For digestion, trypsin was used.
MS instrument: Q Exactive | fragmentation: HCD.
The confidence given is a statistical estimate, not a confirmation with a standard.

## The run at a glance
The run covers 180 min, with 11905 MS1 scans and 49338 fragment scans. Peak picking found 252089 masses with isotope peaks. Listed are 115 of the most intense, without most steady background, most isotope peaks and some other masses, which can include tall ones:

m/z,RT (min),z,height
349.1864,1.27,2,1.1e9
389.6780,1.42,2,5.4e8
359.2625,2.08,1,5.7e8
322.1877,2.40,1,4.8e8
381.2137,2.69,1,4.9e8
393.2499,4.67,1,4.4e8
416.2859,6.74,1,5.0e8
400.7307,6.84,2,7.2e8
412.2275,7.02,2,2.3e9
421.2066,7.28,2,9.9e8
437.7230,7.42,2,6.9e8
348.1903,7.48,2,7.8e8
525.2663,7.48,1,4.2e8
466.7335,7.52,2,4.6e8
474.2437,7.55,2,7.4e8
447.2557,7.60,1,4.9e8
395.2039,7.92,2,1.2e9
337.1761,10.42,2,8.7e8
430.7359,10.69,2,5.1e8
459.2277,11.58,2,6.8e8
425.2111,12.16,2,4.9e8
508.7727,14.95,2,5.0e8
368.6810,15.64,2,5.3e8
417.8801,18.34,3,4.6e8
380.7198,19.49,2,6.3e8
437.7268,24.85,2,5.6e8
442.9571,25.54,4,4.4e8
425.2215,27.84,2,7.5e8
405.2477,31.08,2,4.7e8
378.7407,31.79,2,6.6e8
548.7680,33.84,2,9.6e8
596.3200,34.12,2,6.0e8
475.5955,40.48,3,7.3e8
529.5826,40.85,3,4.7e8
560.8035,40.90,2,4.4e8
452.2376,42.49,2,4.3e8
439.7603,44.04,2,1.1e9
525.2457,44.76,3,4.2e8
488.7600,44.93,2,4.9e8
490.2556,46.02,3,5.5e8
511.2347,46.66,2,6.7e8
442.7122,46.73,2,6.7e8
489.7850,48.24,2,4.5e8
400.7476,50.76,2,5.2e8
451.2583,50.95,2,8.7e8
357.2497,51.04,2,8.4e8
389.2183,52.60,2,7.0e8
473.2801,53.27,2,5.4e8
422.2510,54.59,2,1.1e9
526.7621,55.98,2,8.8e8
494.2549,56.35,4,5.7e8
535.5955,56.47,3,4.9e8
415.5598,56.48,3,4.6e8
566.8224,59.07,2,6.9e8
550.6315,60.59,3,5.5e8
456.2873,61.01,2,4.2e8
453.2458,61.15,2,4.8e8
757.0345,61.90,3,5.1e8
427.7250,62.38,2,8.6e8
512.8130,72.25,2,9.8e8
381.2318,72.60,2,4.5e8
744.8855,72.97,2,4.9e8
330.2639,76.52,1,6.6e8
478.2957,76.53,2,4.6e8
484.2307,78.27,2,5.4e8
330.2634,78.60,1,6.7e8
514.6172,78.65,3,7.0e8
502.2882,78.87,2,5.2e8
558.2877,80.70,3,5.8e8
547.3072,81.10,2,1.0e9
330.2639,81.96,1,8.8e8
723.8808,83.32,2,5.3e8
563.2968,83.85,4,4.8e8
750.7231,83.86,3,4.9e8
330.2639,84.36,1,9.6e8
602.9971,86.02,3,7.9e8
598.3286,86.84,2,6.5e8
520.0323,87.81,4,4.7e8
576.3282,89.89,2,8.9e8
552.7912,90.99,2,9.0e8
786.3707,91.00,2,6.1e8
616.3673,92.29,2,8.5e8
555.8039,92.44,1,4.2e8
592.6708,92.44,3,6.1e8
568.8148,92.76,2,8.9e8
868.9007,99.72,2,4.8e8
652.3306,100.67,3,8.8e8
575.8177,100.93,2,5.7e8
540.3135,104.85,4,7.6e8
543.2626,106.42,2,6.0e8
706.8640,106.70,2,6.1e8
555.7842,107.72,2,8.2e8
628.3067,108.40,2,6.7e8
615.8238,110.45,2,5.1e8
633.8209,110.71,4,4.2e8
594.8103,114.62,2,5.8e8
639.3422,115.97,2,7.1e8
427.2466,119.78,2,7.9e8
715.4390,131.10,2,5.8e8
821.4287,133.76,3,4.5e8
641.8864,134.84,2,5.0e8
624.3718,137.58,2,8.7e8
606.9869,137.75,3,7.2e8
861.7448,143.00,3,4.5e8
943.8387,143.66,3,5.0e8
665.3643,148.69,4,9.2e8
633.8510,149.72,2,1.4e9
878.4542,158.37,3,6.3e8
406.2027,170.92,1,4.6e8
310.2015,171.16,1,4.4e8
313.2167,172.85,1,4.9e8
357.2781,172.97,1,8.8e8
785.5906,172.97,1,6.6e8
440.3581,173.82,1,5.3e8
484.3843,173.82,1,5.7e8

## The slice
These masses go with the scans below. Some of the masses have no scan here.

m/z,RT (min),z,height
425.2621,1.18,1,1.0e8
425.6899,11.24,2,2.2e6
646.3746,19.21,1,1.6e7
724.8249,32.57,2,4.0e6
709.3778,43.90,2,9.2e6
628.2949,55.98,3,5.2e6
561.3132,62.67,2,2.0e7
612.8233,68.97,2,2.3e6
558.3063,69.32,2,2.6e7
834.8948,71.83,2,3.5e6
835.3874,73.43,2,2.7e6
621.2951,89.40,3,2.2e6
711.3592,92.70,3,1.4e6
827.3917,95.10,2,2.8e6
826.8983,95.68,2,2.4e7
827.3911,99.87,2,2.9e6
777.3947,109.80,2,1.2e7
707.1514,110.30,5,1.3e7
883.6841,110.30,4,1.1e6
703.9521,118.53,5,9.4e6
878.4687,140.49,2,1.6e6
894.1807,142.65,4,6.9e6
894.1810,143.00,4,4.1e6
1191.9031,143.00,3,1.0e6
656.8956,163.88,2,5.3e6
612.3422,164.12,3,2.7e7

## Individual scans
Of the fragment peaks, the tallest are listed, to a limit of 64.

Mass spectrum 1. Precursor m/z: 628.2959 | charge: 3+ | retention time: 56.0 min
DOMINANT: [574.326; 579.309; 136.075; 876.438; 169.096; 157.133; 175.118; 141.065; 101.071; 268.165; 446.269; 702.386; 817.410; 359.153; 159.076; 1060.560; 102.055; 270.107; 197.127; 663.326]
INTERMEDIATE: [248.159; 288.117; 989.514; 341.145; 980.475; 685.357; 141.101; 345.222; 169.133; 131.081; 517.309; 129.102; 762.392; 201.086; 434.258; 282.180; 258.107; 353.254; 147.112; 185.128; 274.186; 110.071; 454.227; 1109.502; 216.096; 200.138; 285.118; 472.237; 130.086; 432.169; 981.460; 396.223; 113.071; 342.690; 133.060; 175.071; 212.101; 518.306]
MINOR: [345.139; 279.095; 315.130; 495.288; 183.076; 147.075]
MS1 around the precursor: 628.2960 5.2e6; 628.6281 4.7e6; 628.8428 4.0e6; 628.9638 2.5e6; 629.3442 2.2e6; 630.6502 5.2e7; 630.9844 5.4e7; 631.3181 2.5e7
Ion assignments: 175.118 y1+ +R, 274.186 y2+ +V, 345.222 y3+ +A, 446.269 y4+ +T, 517.309 y5+ +A, 574.326 y6+ +G, 702.386 y7+ +Q, 817.410 y8+ +D, 980.475 y9+ +Y, 159.076 b2+ +GT, 288.117 b3+ +E, 359.153 b4+ +A, 472.237 b5+ +I, 685.357 y7-NH3+, 342.690 y7-H2O++, 141.065 b2-H2O+, 270.107 b3-H2O+, 341.145 b4-H2O+, 454.227 b5-H2O+, 131.081 a2+, 147.075 int SS-CO, 157.133 int AI-CO, 175.071 int SS, 183.076 int EA-H2O, 185.128 int AI, 201.086 int EA, 216.096 int SQ, 258.107 int QE, 279.095 int YD, 345.139 int SQE, 432.169 int SSQE, 101.071 imm. Q, 102.055 imm. E, 136.075 imm. Y
Shortlist: {"GTEAISSQEYDQGATAVR": "99%"}

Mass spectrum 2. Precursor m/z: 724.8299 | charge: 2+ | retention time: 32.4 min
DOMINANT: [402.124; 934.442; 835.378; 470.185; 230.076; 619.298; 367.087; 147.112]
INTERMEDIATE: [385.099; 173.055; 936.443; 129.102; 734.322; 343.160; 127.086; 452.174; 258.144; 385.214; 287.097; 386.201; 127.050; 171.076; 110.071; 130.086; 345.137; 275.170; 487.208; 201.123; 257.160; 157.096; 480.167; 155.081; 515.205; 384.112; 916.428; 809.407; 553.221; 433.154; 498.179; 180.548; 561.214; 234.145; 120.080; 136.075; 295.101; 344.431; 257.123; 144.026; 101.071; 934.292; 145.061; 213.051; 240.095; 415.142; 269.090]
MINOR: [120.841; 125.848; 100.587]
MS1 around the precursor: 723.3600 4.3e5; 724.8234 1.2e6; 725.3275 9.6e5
Ion assignments: 147.112 y1+ +K, 275.170 y2+ +Q, 619.298 y5+ +SEQ, 734.322 y6+ +D, 835.378 y7+ +T, 934.442 y8+ +V, 173.055 b2+ +GD, 287.097 b3+ +N, 402.124 b4+ +D, 515.205 b5+ +I, 129.102 y1-H2O+, 130.086 y1-NH3+, 257.160 y2-H2O+, 258.144 y2-NH3+, 385.214 y3-H2O+, 386.201 y3-NH3+, 916.428 y8-H2O+, 269.090 b3-H2O+, 384.112 b4-H2O+, 385.099 b4-NH3+, 498.179 b5-NH3+, 145.061 a2+, 201.123 int VT, 230.076 int DN, 257.123 int QQ, 343.160 int NDI, 345.137 int SEQ, 433.154 int TDSE, 101.071 imm. Q
Shortlist: {"GDNDIVTDSEQQK": "99%"}

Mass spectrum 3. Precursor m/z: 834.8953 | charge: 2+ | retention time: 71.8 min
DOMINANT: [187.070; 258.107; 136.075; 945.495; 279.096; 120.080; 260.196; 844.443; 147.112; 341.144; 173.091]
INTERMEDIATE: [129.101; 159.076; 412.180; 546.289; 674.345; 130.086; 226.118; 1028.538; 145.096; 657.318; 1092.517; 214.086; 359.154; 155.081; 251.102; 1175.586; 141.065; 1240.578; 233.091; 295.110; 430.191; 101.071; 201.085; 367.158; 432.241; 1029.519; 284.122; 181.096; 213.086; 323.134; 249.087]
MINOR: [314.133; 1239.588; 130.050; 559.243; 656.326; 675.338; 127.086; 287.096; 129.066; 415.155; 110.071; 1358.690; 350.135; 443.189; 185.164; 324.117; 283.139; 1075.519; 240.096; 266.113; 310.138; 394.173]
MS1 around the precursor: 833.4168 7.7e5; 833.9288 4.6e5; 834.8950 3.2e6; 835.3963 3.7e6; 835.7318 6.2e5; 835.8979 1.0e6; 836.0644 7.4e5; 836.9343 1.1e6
Ion assignments: 147.112 y1+ +K, 260.196 y2+ +L, 432.241 y4+ +GD, 546.289 y5+ +N, 674.345 y6+ +Q, 844.443 y8+ +GI, 945.495 y9+ +T, 1239.588 y11+ +FM[+15.9949], 187.070 b2+ +GE, 258.107 b3+ +A, 359.154 b4+ +T, 430.191 b5+ +A, 129.101 y1-H2O+, 130.086 y1-NH3+, 656.326 y6-H2O+, 657.318 y6-NH3+, 1028.538 y10-CH4SO+, 240.096 b3-H2O+, 341.144 b4-H2O+, 412.180 b5-H2O+, 559.243 b6-H2O+, 159.076 a2+, 145.096 int AT-CO, 155.081 int AT-H2O, 173.091 int AT, 201.085 int EA, 249.087 int M[+15.9949]T, 287.096 int NGD, 295.110 int FM[+15.9949], 415.155 int QNGD, 101.071 imm. Q, 120.080 imm. F
Shortlist: {"GEATAFM[+15.9949]TGIQNGDLK": "99%"}

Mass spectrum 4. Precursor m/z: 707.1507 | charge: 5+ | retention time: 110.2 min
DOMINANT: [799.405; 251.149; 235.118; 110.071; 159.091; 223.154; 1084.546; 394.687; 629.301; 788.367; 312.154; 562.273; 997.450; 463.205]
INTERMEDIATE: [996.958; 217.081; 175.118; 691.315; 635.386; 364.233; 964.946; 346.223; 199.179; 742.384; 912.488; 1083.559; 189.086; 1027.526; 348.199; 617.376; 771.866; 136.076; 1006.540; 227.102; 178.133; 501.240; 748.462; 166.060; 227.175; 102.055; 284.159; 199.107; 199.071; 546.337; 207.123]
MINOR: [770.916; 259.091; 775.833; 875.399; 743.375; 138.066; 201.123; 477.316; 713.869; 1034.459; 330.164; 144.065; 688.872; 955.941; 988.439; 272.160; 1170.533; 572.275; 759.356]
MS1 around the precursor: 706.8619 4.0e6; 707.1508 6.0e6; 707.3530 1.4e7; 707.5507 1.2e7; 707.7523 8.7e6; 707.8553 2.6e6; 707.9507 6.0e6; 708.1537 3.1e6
Ion assignments: 175.118 y1+ +R, 463.205 y3+ +C[+57.0215]Q, 562.273 y4+ +V, 691.315 y5+ +E, 788.367 y6+ +P, 394.687 y6++, 875.399 y7+ +S, 1170.533 y10+ +HGT, 775.833 y13++ +HQD, 996.958 y17++, 251.149 b2+ +HL, 364.233 b3+ +I, 477.316 b4+ +L, 635.386 b6+ +SA, 748.462 b7+ +I, 1006.540 b9+ +EE, 713.869 b12++ +WPH, 964.946 y17-CH4SO++, 988.439 y17-NH3++, 346.223 b3-H2O+, 546.337 b5-H2O+, 617.376 b6-H2O+, 223.154 a2+, 189.086 int TS, 199.107 int PE-CO, 199.179 int LI-CO, 201.123 int LS, 207.123 int PH-CO, 227.102 int PE, 227.175 int LI, 235.118 int PH, 259.091 int EE, 272.160 int LSA, 348.199 int PHI, 102.055 imm. E, 110.071 imm. H, 159.091 imm. W
Shortlist: {"HLILSAIEEWPHIPVVM[+15.9949]HQDHGTSPEVC[+57.0215]QR": "99%"}

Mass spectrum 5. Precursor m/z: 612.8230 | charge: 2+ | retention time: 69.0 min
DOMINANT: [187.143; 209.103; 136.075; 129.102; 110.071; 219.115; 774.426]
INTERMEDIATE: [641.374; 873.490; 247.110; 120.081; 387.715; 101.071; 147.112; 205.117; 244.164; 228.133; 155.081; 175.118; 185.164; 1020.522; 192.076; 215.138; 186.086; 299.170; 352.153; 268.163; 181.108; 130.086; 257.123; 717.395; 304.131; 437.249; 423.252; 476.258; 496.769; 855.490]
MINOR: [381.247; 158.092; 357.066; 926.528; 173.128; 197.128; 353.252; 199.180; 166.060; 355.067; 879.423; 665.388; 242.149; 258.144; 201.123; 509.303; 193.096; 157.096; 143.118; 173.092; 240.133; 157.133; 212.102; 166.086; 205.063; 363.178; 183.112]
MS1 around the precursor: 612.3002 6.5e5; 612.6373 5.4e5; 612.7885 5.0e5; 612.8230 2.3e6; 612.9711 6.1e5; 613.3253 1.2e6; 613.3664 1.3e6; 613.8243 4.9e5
Ion assignments: 205.117 y2+ +VS, 352.153 y3+ +M[+15.9949], 209.103 b2+ +AH, 363.178 b4+ +PG, 476.258 b5+ +I, 717.395 b7+ +LQ, 774.426 b8+ +G, 387.715 b8++, 873.490 b9+ +V, 437.249 b9++, 1020.522 b10+ +M[+15.9949], 855.490 b9-H2O+, 181.108 a2+, 268.163 int PGI, 299.170 int LQG, 304.131 int GVM[+15.9949], 381.247 int PGIL, 509.303 int PGILQ, 101.071 imm. Q, 110.071 imm. H
Shortlist: {"AHPGILQGVM[+15.9949]VS": "99%"}

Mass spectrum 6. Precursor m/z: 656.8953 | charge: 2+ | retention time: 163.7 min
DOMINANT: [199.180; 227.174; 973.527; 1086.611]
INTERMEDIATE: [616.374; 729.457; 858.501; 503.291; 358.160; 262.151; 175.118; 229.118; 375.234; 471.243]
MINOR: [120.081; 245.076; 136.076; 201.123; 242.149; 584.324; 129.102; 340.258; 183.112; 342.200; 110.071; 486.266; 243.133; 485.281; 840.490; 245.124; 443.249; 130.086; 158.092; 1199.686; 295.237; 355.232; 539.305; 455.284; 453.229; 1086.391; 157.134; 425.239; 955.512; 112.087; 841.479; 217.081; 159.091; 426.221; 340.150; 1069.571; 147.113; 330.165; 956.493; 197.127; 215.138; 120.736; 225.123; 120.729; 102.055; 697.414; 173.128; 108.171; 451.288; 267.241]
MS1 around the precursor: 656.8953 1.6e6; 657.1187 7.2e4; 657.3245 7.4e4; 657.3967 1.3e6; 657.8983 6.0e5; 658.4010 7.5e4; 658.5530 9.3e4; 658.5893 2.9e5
Ion assignments: 175.118 y1+ +R, 262.151 y2+ +S, 375.234 y3+ +L, 503.291 y4+ +Q, 616.374 y5+ +L, 729.457 y6+ +L, 858.501 y7+ +E, 973.527 y8+ +D, 1086.611 y9+ +L, 1199.686 y10+ +L, 227.174 b2+ +LL, 340.258 b3+ +L, 455.284 b4+ +D, 584.324 b5+ +E, 697.414 b6+ +L, 158.092 y1-NH3+, 245.124 y2-NH3+, 485.281 y4-H2O+, 486.266 y4-NH3+, 840.490 y7-H2O+, 841.479 y7-NH3+, 955.512 y8-H2O+, 956.493 y8-NH3+, 199.180 a2+, 173.128 int LS-CO, 183.112 int LS-H2O, 201.123 int LS, 215.138 int EL-CO, 217.081 int DE-CO, 225.123 int EL-H2O, 229.118 int LD, 242.149 int LQ, 243.133 int EL, 245.076 int DE, 340.150 int LDE-H2O, 342.200 int LLD, 355.232 int LLQ, 358.160 int LDE, 471.243 int LLDE, 102.055 imm. E, 112.087 imm. R-NH3
Shortlist: {"LLLDELLQLSR": "99%"}

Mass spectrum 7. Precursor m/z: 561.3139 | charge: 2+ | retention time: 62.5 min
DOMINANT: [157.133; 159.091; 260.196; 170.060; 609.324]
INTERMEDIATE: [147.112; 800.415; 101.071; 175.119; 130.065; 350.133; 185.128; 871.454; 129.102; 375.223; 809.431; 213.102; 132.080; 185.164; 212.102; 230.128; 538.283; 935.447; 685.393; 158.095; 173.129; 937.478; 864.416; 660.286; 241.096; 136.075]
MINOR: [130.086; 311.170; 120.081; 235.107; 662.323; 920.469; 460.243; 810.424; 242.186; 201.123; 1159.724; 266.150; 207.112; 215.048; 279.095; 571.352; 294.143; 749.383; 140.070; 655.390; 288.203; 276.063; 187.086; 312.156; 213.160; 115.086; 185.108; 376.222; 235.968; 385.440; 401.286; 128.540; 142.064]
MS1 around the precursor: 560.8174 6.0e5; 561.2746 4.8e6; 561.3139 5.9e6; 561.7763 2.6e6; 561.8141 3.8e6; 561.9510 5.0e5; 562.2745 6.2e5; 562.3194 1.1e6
Ion assignments: 147.112 y1+ +K, 260.196 y2+ +L, 375.223 y3+ +D, 538.283 y4+ +Y, 609.324 y5+ +A, 809.431 y7+ +TV, 185.128 b2+ +AI, 129.102 y1-H2O+, 130.086 y1-NH3+, 242.186 y2-H2O+, 920.469 y8-NH3+, 460.243 y8-H2O++, 157.133 a2+, 350.133 int AYD, 101.071 imm. Q, 136.075 imm. Y
Shortlist: {"AIQTVAYDLK": "99%"}

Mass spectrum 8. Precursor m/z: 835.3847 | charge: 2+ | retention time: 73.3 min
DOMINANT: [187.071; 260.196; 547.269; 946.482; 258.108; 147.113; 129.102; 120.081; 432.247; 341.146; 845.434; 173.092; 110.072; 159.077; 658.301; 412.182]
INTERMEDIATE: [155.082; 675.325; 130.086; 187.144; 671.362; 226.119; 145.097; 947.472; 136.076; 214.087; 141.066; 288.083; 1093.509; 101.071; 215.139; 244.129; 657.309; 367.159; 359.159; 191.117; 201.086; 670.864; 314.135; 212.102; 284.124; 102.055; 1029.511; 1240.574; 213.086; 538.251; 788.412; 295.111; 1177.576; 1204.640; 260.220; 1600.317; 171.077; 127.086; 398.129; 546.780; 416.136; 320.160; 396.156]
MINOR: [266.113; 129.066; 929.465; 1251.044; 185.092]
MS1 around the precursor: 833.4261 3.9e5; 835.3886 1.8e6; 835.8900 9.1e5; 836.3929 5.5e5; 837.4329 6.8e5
Against scan 3, this peptide measures about 0.98 Da heavier. Shared peaks include scan 3's b2+, b3+, b4+, y1+, y2+ and y4+. Shifted by that mass: that scan's y5+ to 547.269, y6+ to 675.325, y8+ to 845.434, y9+ to 946.482, y11+ to 1240.574.
Ion assignments: 147.113 y1+ +K, 260.196 y2+ +L, 432.247 y4+ +GD, 547.269 y5+ +N[+0.9840], 675.325 y6+ +Q, 788.412 y7+ +I, 845.434 y8+ +G, 946.482 y9+ +T, 1093.509 y10+ +M[+15.9949], 1240.574 y11+ +F, 187.071 b2+ +GE, 258.108 b3+ +A, 359.159 b4+ +T, 129.102 y1-H2O+, 130.086 y1-NH3+, 657.309 y6-H2O+, 658.301 y6-NH3+, 929.465 y9-NH3+, 1029.511 y10-CH4SO+, 538.251 y10-H2O++, 341.146 b4-H2O+, 412.182 b5-H2O+, 159.077 a2+, 145.097 int AT-CO, 155.082 int AT-H2O, 173.092 int AT, 201.086 int EA, 226.119 int ATA-H2O, 244.129 int ATA, 288.083 int N[+0.9840]GD, 295.111 int FM[+15.9949], 320.160 int TAF, 396.156 int FM[+15.9949]T, 101.071 imm. Q, 102.055 imm. E, 120.081 imm. F
Shortlist: {"GEATAFM[+15.9949]TGIQN[+0.9840]GDLK": "99%"}

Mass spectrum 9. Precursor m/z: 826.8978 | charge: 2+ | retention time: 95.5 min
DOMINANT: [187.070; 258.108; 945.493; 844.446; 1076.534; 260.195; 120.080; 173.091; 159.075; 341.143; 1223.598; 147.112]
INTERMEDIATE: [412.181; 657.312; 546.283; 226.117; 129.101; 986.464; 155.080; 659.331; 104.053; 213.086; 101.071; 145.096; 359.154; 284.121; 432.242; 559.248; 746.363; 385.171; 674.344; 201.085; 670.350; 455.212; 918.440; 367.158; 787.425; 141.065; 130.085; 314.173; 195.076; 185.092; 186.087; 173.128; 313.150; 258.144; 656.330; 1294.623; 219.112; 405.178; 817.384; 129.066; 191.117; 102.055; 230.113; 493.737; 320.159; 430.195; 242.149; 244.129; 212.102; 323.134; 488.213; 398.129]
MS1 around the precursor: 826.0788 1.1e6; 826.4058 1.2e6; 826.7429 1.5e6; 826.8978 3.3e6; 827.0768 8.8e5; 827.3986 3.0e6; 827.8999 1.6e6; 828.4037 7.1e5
Relative to scan 3, the neutral mass is about 16.00 Da lighter. Recurring here: that scan's b4+, y1+, y2+, y4+, y5+, y6+, y8+ and y9+. Shifted by that mass: scan 3's y11+ to 1223.598.
Ion assignments: 147.112 y1+ +K, 260.195 y2+ +L, 432.242 y4+ +GD, 546.283 y5+ +N, 674.344 y6+ +Q, 787.425 y7+ +I, 844.446 y8+ +G, 945.493 y9+ +T, 1076.534 y10+ +M, 1223.598 y11+ +F, 187.070 b2+ +GE, 258.108 b3+ +A, 359.154 b4+ +T, 129.101 y1-H2O+, 130.085 y1-NH3+, 656.330 y6-H2O+, 657.312 y6-NH3+, 341.143 b4-H2O+, 412.181 b5-H2O+, 559.248 b6-H2O+, 159.075 a2+, 230.113 a3+, 145.096 int AT-CO, 155.080 int AT-H2O, 173.091 int AT, 191.117 int AF-CO, 201.085 int EA, 219.112 int AF, 226.117 int ATA-H2O, 242.149 int IQ, 244.129 int ATA, 320.159 int TAF, 101.071 imm. Q, 102.055 imm. E, 104.053 imm. M, 120.080 imm. F
Shortlist: {"GEATAFMTGIQNGDLK": "99%"}

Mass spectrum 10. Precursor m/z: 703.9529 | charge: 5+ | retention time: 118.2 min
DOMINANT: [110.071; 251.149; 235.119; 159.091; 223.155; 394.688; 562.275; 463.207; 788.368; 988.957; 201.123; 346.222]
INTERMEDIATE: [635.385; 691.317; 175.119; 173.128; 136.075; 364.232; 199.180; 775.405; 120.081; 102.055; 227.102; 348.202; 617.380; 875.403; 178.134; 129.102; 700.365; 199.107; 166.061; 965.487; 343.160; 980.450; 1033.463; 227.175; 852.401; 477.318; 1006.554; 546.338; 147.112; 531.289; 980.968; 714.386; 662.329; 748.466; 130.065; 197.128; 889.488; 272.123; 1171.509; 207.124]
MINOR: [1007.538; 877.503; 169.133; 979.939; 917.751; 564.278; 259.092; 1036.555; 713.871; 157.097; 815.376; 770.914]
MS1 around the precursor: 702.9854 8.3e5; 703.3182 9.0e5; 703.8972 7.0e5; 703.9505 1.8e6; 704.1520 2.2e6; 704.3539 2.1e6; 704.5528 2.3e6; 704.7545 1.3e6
Compared with scan 4, the neutral mass is about 15.99 Da lighter. Recurring here: scan 4's b12++, y1+, y3+, y4+, y5+, y6+, y6++ and y7+. Moved by the same mass, divided by the ion's charge: that scan's y17++ to 988.957.
Ion assignments: 175.119 y1+ +R, 463.207 y3+ +C[+57.0215]Q, 562.275 y4+ +V, 691.317 y5+ +E, 788.368 y6+ +P, 394.688 y6++, 875.403 y7+ +S, 1033.463 y9+ +GT, 988.957 y17++, 251.149 b2+ +HL, 364.232 b3+ +I, 477.318 b4+ +L, 635.385 b6+ +SA, 748.466 b7+ +I, 877.503 b8+ +E, 1006.554 b9+ +E, 713.871 b12++ +WPH, 979.939 y17-H2O++, 980.450 y17-NH3++, 346.222 b3-H2O+, 546.338 b5-H2O+, 617.380 b6-H2O+, 223.155 a2+, 169.133 int PV-CO, 173.128 int LS-CO, 197.128 int PV, 199.107 int PE-CO, 199.180 int LI-CO, 201.123 int LS, 207.124 int PH-CO, 227.102 int PE, 227.175 int LI, 235.119 int PH, 259.092 int EE, 343.160 int GTSP, 348.202 int PHI, 102.055 imm. E, 110.071 imm. H, 159.091 imm. W
Shortlist: {"HLILSAIEEWPHIPVVMHQDHGTSPEVC[+57.0215]QR": "99%"}

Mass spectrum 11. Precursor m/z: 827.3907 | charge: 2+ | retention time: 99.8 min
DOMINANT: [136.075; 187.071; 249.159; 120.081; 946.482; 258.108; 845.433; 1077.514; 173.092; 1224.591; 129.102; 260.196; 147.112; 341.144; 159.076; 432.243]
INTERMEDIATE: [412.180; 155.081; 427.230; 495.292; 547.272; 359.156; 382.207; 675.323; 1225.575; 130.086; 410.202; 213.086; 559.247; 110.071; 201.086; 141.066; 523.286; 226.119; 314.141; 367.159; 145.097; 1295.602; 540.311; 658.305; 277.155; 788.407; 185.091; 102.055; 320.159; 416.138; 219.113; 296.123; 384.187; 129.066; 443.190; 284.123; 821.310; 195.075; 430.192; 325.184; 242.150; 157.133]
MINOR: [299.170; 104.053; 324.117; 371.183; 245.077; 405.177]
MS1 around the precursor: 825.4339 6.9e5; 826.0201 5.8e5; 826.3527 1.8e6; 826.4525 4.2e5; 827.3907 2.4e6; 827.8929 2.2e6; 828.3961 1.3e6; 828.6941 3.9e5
Compared with scan 9, the neutral mass is about 0.99 Da heavier. The peaks in common include scan 9's b2+, b3+, b4+, y1+, y2+ and y4+. Moved by the same mass: scan 9's y5+ to 547.272, y6+ to 675.323, y7+ to 788.407, y8+ to 845.433, y9+ to 946.482.
Ion assignments: 147.112 y1+ +K, 260.196 y2+ +L, 432.243 y4+ +GD, 547.272 y5+ +N[+0.9840], 675.323 y6+ +Q, 788.407 y7+ +I, 845.433 y8+ +G, 946.482 y9+ +T, 1077.514 y10+ +M, 1224.591 y11+ +F, 187.071 b2+ +GE, 258.108 b3+ +A, 359.156 b4+ +T, 430.192 b5+ +A, 129.102 y1-H2O+, 130.086 y1-NH3+, 658.305 y6-NH3+, 341.144 b4-H2O+, 412.180 b5-H2O+, 559.247 b6-H2O+, 159.076 a2+, 145.097 int AT-CO, 155.081 int AT-H2O, 173.092 int AT, 201.086 int EA, 219.113 int AF, 242.150 int IQ, 299.170 int GIQ, 320.159 int TAF, 416.138 int QN[+0.9840]GD, 102.055 imm. E, 104.053 imm. M, 120.081 imm. F
Shortlist: {"GEATAFMTGIQN[+0.9840]GDLK": "99%"}

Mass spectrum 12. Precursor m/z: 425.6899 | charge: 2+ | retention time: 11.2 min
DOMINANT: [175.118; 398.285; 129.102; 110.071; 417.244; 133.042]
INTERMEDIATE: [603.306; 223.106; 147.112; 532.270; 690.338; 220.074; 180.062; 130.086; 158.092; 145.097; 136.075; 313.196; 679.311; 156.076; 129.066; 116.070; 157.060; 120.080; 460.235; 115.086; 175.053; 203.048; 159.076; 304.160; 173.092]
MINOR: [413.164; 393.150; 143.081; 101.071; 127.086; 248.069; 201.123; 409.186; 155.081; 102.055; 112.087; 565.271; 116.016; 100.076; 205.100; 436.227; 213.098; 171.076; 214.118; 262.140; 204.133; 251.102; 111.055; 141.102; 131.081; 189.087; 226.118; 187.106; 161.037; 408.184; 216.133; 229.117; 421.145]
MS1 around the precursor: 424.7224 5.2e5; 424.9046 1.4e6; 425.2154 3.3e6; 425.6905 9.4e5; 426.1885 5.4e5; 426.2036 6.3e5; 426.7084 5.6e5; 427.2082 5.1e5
Ion assignments: 175.118 y1+ +R, 304.160 y2+ +E, 417.244 y3+ +I, 532.270 y4+ +D, 603.306 y5+ +A, 690.338 y6+ +S, 248.069 b2+ +C[+57.0215]S, 158.092 y1-NH3+, 133.042 a1+, 220.074 a2+, 102.055 imm. E, 112.087 imm. R-NH3
Shortlist: {"C[+57.0215]SADIER": "99%"}

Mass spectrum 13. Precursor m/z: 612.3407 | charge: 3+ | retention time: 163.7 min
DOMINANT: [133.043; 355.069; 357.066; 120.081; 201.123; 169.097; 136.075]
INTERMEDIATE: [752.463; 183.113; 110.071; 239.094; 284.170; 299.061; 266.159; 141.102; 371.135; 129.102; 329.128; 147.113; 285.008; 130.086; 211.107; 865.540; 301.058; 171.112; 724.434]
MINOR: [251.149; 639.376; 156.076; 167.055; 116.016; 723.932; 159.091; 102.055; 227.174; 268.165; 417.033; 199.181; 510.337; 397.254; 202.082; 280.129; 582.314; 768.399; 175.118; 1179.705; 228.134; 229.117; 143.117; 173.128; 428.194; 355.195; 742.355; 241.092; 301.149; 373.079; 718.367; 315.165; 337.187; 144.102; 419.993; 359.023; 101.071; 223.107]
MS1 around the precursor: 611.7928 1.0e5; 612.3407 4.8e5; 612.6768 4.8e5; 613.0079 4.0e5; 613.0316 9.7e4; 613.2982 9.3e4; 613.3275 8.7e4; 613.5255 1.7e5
Ion assignments: 147.113 y1+ +K, 284.170 y2+ +H, 397.254 y3+ +L, 510.337 y4+ +L, 639.376 y5+ +E, 752.463 y6+ +L, 865.540 y7+ +I, 1179.705 y10+ +SNL, 723.932 y13++ +PAV, 229.117 b2+ +EV, 129.102 y1-H2O+, 130.086 y1-NH3+, 266.159 y2-H2O+, 211.107 b2-H2O+, 371.135 b3-H2O+, 102.055 a1+, 201.123 a2+, 268.165 int PAV, 301.149 int VSN, 315.165 int SNL, 329.128 int C[+57.0215]PA, 355.195 int PAVS, 428.194 int VC[+57.0215]PA, 110.071 imm. H, 133.043 imm. C(cam), 724.434 y13++ isotope
Shortlist: {"EVC[+57.0215]PAVSNLILELLHK": "99%"}

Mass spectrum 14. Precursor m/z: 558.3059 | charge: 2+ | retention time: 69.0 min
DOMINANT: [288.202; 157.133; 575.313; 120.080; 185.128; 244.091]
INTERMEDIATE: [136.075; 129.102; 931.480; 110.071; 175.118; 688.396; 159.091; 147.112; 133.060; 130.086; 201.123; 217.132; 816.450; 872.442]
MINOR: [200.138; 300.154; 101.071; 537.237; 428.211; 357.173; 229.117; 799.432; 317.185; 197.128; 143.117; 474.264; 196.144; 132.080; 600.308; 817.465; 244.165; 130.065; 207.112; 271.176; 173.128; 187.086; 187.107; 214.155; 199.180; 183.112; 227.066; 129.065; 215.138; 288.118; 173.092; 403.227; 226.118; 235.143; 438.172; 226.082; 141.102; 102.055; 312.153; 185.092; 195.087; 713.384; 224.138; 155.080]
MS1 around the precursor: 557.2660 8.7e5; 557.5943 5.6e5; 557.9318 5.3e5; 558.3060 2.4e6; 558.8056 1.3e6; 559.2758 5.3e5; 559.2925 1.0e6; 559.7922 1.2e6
Ion assignments: 175.118 y1+ +R, 288.202 y2+ +I, 403.227 y3+ +D, 474.264 y4+ +A, 575.313 y5+ +T, 688.396 y6+ +I, 816.450 y7+ +Q, 931.480 y8+ +D, 185.128 b2+ +AI, 300.154 b3+ +D, 428.211 b4+ +Q, 713.384 b7+ +ITA, 271.176 y2-NH3+, 799.432 y7-NH3+, 157.133 a2+, 155.080 int TA-H2O, 173.092 int TA, 197.128 int IT-H2O, 201.123 int ID-CO, 215.138 int IT, 229.117 int ID, 244.091 int DQ, 288.118 int TAD, 357.173 int IDQ, 101.071 imm. Q
Shortlist: {"AIDQITADIR": "99%"}

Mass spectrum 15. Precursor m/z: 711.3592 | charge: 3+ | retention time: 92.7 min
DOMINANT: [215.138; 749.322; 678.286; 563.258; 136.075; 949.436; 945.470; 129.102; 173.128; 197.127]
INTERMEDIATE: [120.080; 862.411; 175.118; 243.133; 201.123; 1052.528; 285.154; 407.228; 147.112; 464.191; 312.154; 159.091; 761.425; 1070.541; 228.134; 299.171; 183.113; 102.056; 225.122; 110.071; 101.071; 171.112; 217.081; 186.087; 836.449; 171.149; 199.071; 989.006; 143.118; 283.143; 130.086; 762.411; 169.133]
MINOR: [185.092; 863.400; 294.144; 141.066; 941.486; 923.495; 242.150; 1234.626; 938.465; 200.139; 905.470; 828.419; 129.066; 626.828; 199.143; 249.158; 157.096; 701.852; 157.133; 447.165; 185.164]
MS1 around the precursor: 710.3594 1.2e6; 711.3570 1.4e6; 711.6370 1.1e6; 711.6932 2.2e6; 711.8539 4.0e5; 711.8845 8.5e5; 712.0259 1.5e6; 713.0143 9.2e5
Ion assignments: 175.118 y1+ +R, 464.191 y3+ +C[+57.0215]E, 563.258 y4+ +V, 678.286 y5+ +D, 749.322 y6+ +A, 862.411 y7+ +L, 949.436 y8+ +S, 945.470 y17++, 243.133 b2+ +EL, 1070.541 b10+, 447.165 y3-NH3+, 225.122 b2-H2O+, 312.154 b3-H2O+, 923.495 b9-H2O+, 1052.528 b10-H2O+, 626.828 b12-H2O++, 102.056 a1+, 215.138 a2+, 169.133 int PV-CO, 173.128 int LS-CO, 183.113 int LS-H2O, 197.127 int PV, 199.071 int SE-H2O, 201.123 int LS, 217.081 int SE
Shortlist: {"ELSATRPVSEISLADVC[+57.0215]ER": "99%"}

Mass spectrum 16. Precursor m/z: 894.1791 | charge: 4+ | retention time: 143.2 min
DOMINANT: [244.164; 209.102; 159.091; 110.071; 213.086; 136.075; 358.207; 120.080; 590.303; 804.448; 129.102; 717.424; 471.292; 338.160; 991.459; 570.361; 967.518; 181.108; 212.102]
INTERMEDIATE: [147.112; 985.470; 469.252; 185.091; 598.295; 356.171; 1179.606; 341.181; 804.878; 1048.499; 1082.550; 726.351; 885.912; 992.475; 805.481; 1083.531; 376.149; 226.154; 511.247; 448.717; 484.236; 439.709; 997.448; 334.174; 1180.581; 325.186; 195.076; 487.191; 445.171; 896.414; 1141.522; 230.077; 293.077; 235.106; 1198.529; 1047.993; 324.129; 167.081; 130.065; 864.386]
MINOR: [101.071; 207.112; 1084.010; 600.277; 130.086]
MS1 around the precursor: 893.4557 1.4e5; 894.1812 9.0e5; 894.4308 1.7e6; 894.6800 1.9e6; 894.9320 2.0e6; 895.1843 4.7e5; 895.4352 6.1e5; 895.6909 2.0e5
Ion assignments: 147.112 y1+ +K, 244.164 y2+ +P, 358.207 y3+ +N, 471.292 y4+ +I, 570.361 y5+ +V, 717.424 y6+ +F, 804.448 y7+ +S, 967.518 y8+ +Y, 1082.550 y9+ +D, 1179.606 y10+ +P, 590.303 y10++, 209.102 b2+ +HA, 356.171 b3+ +F, 469.252 b4+ +I, 598.295 b5+ +E, 726.351 b6+ +Q, 985.470 b9+ +STA, 885.912 b15++, 991.459 b17++ +PN, 1047.993 b18++ +L, 1083.531 b19++ +A, 129.102 y1-H2O+, 130.086 y1-NH3+, 226.154 y2-H2O+, 341.181 y3-NH3+, 338.160 b3-H2O+, 896.414 b8-H2O+, 448.717 b8-H2O++, 484.236 b9-H2O++, 181.108 a2+, 185.091 int PD-CO, 207.112 int SF-CO, 212.102 int PN, 213.086 int PD, 230.077 int DN, 235.106 int SF, 324.129 int DAH, 325.186 int PNL, 334.174 int SFV, 376.149 int PDY, 487.191 int DAHY, 511.247 int PNLAD, 101.071 imm. Q, 110.071 imm. H, 120.080 imm. F, 136.075 imm. Y, 159.091 imm. W, 1048.499 b18++ isotope
Shortlist: {"HAFIEQSTAWLDAHYPNLADNPDYSFVINPK": "99%"}

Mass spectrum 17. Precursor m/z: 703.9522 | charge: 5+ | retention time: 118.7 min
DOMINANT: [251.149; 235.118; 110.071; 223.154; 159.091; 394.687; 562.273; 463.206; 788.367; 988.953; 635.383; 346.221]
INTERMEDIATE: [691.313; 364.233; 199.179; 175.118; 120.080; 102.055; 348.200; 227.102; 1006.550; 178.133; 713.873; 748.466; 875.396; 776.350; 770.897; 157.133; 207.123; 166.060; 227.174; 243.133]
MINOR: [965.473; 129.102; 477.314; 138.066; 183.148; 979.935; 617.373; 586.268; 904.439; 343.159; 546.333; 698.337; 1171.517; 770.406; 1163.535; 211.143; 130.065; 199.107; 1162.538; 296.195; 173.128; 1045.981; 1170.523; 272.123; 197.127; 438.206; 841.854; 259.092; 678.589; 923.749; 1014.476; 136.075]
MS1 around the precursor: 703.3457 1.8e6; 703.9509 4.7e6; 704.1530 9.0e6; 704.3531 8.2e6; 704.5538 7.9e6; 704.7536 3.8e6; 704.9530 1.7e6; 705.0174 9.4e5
Same precursor as scan 10. The peaks in common include that scan's y1+, y3+, y4+, y5+, y6+, y6++, y7+ and y17++.
Ion assignments: 175.118 y1+ +R, 463.206 y3+ +C[+57.0215]Q, 562.273 y4+ +V, 691.313 y5+ +E, 788.367 y6+ +P, 394.687 y6++, 875.396 y7+ +S, 438.206 y7++, 1170.523 y10+ +HGT, 988.953 y17++, 1162.538 y20++ +PHI, 251.149 b2+ +HL, 364.233 b3+ +I, 477.314 b4+ +L, 635.383 b6+ +SA, 748.466 b7+ +I, 1006.550 b9+ +EE, 713.873 b12++ +WPH, 770.406 b13++ +I, 979.935 y17-H2O++, 346.221 b3-H2O+, 546.333 b5-H2O+, 617.373 b6-H2O+, 223.154 a2+, 183.148 int IP-CO, 197.127 int PV, 199.107 int PE-CO, 199.179 int LI-CO, 207.123 int PH-CO, 211.143 int IP, 227.102 int PE, 227.174 int LI, 235.118 int PH, 243.133 int IE, 259.092 int EE, 296.195 int PVV, 343.159 int GTSP, 348.200 int PHI, 102.055 imm. E, 110.071 imm. H, 159.091 imm. W, 1171.517 y10+ isotope
Shortlist: {"HLILSAIEEWPHIPVVMHQDHGTSPEVC[+57.0215]QR": "99%"}

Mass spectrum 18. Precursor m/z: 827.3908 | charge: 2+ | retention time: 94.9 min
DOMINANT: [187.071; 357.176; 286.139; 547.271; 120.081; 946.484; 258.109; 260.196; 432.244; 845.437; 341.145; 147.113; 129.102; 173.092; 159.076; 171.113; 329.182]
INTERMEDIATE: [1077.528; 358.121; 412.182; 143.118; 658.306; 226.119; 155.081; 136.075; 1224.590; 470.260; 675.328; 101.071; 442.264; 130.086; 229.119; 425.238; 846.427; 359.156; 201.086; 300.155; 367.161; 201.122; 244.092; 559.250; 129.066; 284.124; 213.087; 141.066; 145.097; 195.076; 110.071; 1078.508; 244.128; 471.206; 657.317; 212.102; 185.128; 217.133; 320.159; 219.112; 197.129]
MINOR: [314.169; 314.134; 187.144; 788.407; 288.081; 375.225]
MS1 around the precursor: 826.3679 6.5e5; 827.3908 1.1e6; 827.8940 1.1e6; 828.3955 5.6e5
Same precursor as scan 11, but 5 min earlier. The peaks in common include scan 11's y4+, y5+, y6+, y7+, y8+, y9+, y10+ and y11+.
Ion assignments: 147.113 y1+ +K, 260.196 y2+ +L, 375.225 y3+ +D, 432.244 y4+ +G, 547.271 y5+ +N[+0.9840], 675.328 y6+ +Q, 788.407 y7+ +I, 845.437 y8+ +G, 946.484 y9+ +T, 1077.528 y10+ +M, 1224.590 y11+ +F, 187.071 b2+ +GE, 258.109 b3+ +A, 359.156 b4+ +T, 129.102 y1-H2O+, 130.086 y1-NH3+, 657.317 y6-H2O+, 658.306 y6-NH3+, 341.145 b4-H2O+, 412.182 b5-H2O+, 559.250 b6-H2O+, 159.076 a2+, 143.118 int GI-CO, 145.097 int AT-CO, 155.081 int AT-H2O, 171.113 int GI, 173.092 int AT, 201.086 int EA, 201.122 int DL-CO, 219.112 int AF, 226.119 int ATA-H2O, 229.119 int DL, 244.092 int QN[+0.9840], 244.128 int ATA, 286.139 int GDL, 288.081 int N[+0.9840]GD, 320.159 int TAF, 357.176 int IQN[+0.9840], 101.071 imm. Q, 120.081 imm. F
Shortlist: {"GEATAFMTGIQN[+0.9840]GDLK": "99%"}

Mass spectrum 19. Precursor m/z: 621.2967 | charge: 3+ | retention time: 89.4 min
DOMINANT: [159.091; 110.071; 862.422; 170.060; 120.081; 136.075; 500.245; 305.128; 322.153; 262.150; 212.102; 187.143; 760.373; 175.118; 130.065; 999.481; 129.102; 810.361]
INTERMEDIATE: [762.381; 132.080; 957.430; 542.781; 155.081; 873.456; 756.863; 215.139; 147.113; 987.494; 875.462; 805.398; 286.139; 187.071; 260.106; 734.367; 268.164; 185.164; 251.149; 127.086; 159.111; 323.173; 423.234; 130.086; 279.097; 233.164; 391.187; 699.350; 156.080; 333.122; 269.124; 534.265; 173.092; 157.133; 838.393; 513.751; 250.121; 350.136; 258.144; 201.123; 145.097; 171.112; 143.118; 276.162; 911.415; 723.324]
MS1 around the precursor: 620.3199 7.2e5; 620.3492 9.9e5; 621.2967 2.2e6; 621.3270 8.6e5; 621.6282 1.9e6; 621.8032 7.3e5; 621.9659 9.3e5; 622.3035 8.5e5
Ion assignments: 175.118 y1+ +R, 262.150 y2+ +S, 391.187 y3+ +E, 734.367 y6+ +TIE, 805.398 y7+ +A, 862.422 y8+ +G, 999.481 y9+ +H, 500.245 y9++, 699.350 y13++, 756.863 y14++ +D, 838.393 y15++ +Y, 322.153 a2+, 286.139 int DAV, 350.136 int YDA, 110.071 imm. H, 136.075 imm. Y, 159.091 imm. W
Shortlist: {"WYDAVDLHGATIEESR": "99%"}

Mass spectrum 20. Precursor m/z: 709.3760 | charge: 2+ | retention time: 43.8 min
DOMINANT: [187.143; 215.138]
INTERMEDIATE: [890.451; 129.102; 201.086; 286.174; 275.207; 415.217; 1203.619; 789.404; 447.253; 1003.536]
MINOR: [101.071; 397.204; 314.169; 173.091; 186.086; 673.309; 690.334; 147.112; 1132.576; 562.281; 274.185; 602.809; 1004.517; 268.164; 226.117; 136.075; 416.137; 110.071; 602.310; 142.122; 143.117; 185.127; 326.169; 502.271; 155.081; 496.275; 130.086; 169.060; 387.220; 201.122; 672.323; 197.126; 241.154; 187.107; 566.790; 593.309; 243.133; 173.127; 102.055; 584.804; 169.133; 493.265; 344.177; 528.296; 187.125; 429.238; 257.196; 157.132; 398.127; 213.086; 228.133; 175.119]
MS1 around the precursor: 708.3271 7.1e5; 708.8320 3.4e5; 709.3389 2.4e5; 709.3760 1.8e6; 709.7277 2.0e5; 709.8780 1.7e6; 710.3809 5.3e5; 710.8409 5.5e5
Ion assignments: 147.112 y1+ +K, 275.207 y2+ +K, 447.253 y4+ +GD, 562.281 y5+ +D, 690.334 y6+ +Q, 789.404 y7+ +V, 890.451 y8+ +T, 1003.536 y9+ +L, 502.271 y9++, 1132.576 y10+ +E, 566.790 y10++, 1203.619 y11+ +A, 602.310 y11++, 215.138 b2+ +TL, 286.174 b3+ +A, 415.217 b4+ +E, 528.296 b5+ +L, 129.102 y1-H2O+, 130.086 y1-NH3+, 257.196 y2-H2O+, 429.238 y4-H2O+, 672.323 y6-H2O+, 673.309 y6-NH3+, 493.265 y9-H2O++, 593.309 y11-H2O++, 197.126 b2-H2O+, 268.164 b3-H2O+, 397.204 b4-H2O+, 187.143 a2+, 387.220 a4+, 157.132 int LA-CO, 173.091 int AE-CO, 173.127 int TV-CO, 185.127 int LA, 201.086 int AE, 201.122 int TV, 228.133 int VQ, 243.133 int EL, 314.169 int LAE, 326.169 int ELT-H2O, 344.177 int ELT, 416.137 int QDGD, 101.071 imm. Q, 102.055 imm. E, 602.809 y11++ isotope
Shortlist: {"TLAELTVQDGDKK": "99%"}

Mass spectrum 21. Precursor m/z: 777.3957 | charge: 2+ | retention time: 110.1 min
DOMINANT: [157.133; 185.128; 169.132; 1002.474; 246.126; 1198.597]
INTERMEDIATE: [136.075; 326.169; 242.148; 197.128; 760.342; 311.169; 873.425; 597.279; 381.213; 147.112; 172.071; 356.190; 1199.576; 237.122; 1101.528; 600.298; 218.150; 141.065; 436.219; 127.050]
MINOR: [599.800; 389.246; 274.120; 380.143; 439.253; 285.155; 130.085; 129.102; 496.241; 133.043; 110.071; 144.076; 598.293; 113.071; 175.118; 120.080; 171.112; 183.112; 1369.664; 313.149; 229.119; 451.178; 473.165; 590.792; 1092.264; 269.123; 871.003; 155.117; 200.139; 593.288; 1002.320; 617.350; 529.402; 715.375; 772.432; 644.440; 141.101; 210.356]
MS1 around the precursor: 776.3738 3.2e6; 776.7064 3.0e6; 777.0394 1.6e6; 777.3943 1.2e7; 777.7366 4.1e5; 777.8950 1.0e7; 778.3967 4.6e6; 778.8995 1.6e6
Ion assignments: 147.112 y1+ +K, 218.150 y2+ +A, 381.213 y3+ +Y, 496.241 y4+ +D, 597.279 y5+ +T, 760.342 y6+ +Y, 873.425 y7+ +L, 1002.474 y8+ +E, 1101.528 y9+ +V, 1198.597 y10+ +P, 599.800 y10++, 1369.664 y12+ +GN, 185.128 b2+ +AL, 242.148 b3+ +G, 356.190 b4+ +N, 129.102 y1-H2O+, 130.085 y1-NH3+, 200.139 y2-H2O+, 590.792 y10-H2O++, 436.219 b5-NH3+, 157.133 a2+, 144.076 int GN-CO, 169.132 int PV-CO, 171.112 int LG, 172.071 int GN, 197.128 int PV, 229.119 int VE, 269.123 int GNP, 285.155 int LGN, 311.169 int NPV, 326.169 int PVE, 380.143 int YTD, 439.253 int PVEL, 451.178 int TDYA, 136.075 imm. Y, 600.298 y10++ isotope
Shortlist: {"ALGNPVELYTDYAK": "99%"}

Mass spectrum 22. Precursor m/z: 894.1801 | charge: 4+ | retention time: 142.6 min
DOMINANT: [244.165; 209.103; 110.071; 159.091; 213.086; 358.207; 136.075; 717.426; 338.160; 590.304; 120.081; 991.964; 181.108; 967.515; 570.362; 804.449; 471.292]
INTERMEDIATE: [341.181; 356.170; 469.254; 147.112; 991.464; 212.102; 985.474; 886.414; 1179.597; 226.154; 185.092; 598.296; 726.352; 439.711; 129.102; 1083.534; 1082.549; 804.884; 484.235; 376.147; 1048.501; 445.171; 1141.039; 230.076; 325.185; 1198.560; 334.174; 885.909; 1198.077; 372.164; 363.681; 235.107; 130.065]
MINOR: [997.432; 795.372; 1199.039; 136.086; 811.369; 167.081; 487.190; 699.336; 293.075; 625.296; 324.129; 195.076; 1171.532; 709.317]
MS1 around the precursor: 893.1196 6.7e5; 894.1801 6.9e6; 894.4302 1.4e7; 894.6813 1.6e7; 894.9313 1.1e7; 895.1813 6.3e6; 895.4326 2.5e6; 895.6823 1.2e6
The same precursor as scan 16. The peaks in common include that scan's y4+, y5+, y6+, y7+, y8+, y9+, y10+ and y10++.
Ion assignments: 147.112 y1+ +K, 244.165 y2+ +P, 358.207 y3+ +N, 471.292 y4+ +I, 570.362 y5+ +V, 717.426 y6+ +F, 804.449 y7+ +S, 967.515 y8+ +Y, 1082.549 y9+ +D, 1179.597 y10+ +P, 590.304 y10++, 209.103 b2+ +HA, 356.170 b3+ +F, 469.254 b4+ +I, 598.296 b5+ +E, 726.352 b6+ +Q, 363.681 b6++, 985.474 b9+ +STA, 1171.532 b10+ +W, 885.909 b15++, 991.464 b17++ +PN, 1083.534 b19++ +LA, 1141.039 b20++ +D, 1198.077 b21++ +N, 129.102 y1-H2O+, 226.154 y2-H2O+, 341.181 y3-NH3+, 338.160 b3-H2O+, 709.317 b6-NH3+, 795.372 b7-H2O+, 484.235 b9-H2O++, 181.108 a2+, 185.092 int PD-CO, 212.102 int PN, 213.086 int PD, 230.076 int DN, 235.107 int SF, 324.129 int DAH, 325.185 int PNL, 334.174 int SFV, 372.164 int AHY, 376.147 int PDY, 487.190 int DAHY, 625.296 int PNLADN, 110.071 imm. H, 120.081 imm. F, 136.075 imm. Y, 159.091 imm. W, 886.414 b15++ isotope, 991.964 b17++ isotope
Shortlist: {"HAFIEQSTAWLDAHYPNLADNPDYSFVINPK": "99%"}

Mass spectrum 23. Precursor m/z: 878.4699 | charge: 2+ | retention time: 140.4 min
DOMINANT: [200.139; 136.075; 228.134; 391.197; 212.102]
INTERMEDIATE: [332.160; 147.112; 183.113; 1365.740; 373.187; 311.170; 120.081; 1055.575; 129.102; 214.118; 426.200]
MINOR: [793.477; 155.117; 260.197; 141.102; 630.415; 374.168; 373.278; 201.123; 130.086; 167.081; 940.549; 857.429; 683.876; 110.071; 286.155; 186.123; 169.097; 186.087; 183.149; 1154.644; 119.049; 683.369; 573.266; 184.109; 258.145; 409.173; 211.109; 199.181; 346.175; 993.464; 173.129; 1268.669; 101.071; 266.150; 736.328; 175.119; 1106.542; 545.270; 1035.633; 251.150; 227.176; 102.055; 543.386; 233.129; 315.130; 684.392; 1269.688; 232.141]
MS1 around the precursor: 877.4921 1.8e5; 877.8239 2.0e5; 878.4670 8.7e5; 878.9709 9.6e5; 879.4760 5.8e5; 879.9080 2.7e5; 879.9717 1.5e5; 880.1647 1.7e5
Ion assignments: 147.112 y1+ +K, 260.197 y2+ +L, 373.278 y3+ +I, 543.386 y5+ +GI, 630.415 y6+ +S, 793.477 y7+ +Y, 940.549 y8+ +F, 1055.575 y9+ +D, 1154.644 y10+ +V, 1365.740 y12+ +PN, 683.369 y12++, 228.134 b2+ +NL, 391.197 b3+ +Y, 129.102 y1-H2O+, 130.086 y1-NH3+, 211.109 b2-NH3+, 373.187 b3-H2O+, 374.168 b3-NH3+, 200.139 a2+, 184.109 int PN-CO, 186.123 int NV-CO, 199.181 int II-CO, 212.102 int PN, 214.118 int NV, 227.176 int II, 258.145 int SGI, 311.170 int PNV, 426.200 int PNVD, 573.266 int PNVDF, 736.328 int PNVDFY, 120.081 imm. F, 136.075 imm. Y, 683.876 y12++ isotope
Shortlist: {"NLYPNVDFYSGIILK": "99%"}

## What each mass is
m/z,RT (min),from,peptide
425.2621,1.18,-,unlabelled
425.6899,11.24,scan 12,C[+57.0215]SADIER
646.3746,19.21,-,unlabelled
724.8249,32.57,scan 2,GDNDIVTDSEQQK
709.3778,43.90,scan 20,TLAELTVQDGDKK
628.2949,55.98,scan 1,GTEAISSQEYDQGATAVR
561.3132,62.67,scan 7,AIQTVAYDLK
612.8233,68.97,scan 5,AHPGILQGVM[+15.9949]VS
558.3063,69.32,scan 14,AIDQITADIR
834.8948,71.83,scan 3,GEATAFM[+15.9949]TGIQNGDLK
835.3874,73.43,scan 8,GEATAFM[+15.9949]TGIQN[+0.9840]GDLK
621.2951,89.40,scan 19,WYDAVDLHGATIEESR
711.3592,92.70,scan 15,ELSATRPVSEISLADVC[+57.0215]ER
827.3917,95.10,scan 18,GEATAFMTGIQN[+0.9840]GDLK
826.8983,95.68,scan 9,GEATAFMTGIQNGDLK
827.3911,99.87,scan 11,GEATAFMTGIQN[+0.9840]GDLK
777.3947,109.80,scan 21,ALGNPVELYTDYAK
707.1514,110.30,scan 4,HLILSAIEEWPHIPVVM[+15.9949]HQDHGTSPEVC[+57.0215]QR
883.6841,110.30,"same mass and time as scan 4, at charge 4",HLILSAIEEWPHIPVVM[+15.9949]HQDHGTSPEVC[+57.0215]QR
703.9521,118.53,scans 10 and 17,HLILSAIEEWPHIPVVMHQDHGTSPEVC[+57.0215]QR
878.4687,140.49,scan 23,NLYPNVDFYSGIILK
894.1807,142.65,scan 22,HAFIEQSTAWLDAHYPNLADNPDYSFVINPK
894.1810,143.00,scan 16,HAFIEQSTAWLDAHYPNLADNPDYSFVINPK
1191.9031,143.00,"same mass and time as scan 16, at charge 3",HAFIEQSTAWLDAHYPNLADNPDYSFVINPK
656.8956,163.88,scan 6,LLLDELLQLSR
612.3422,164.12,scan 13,EVC[+57.0215]PAVSNLILELLHK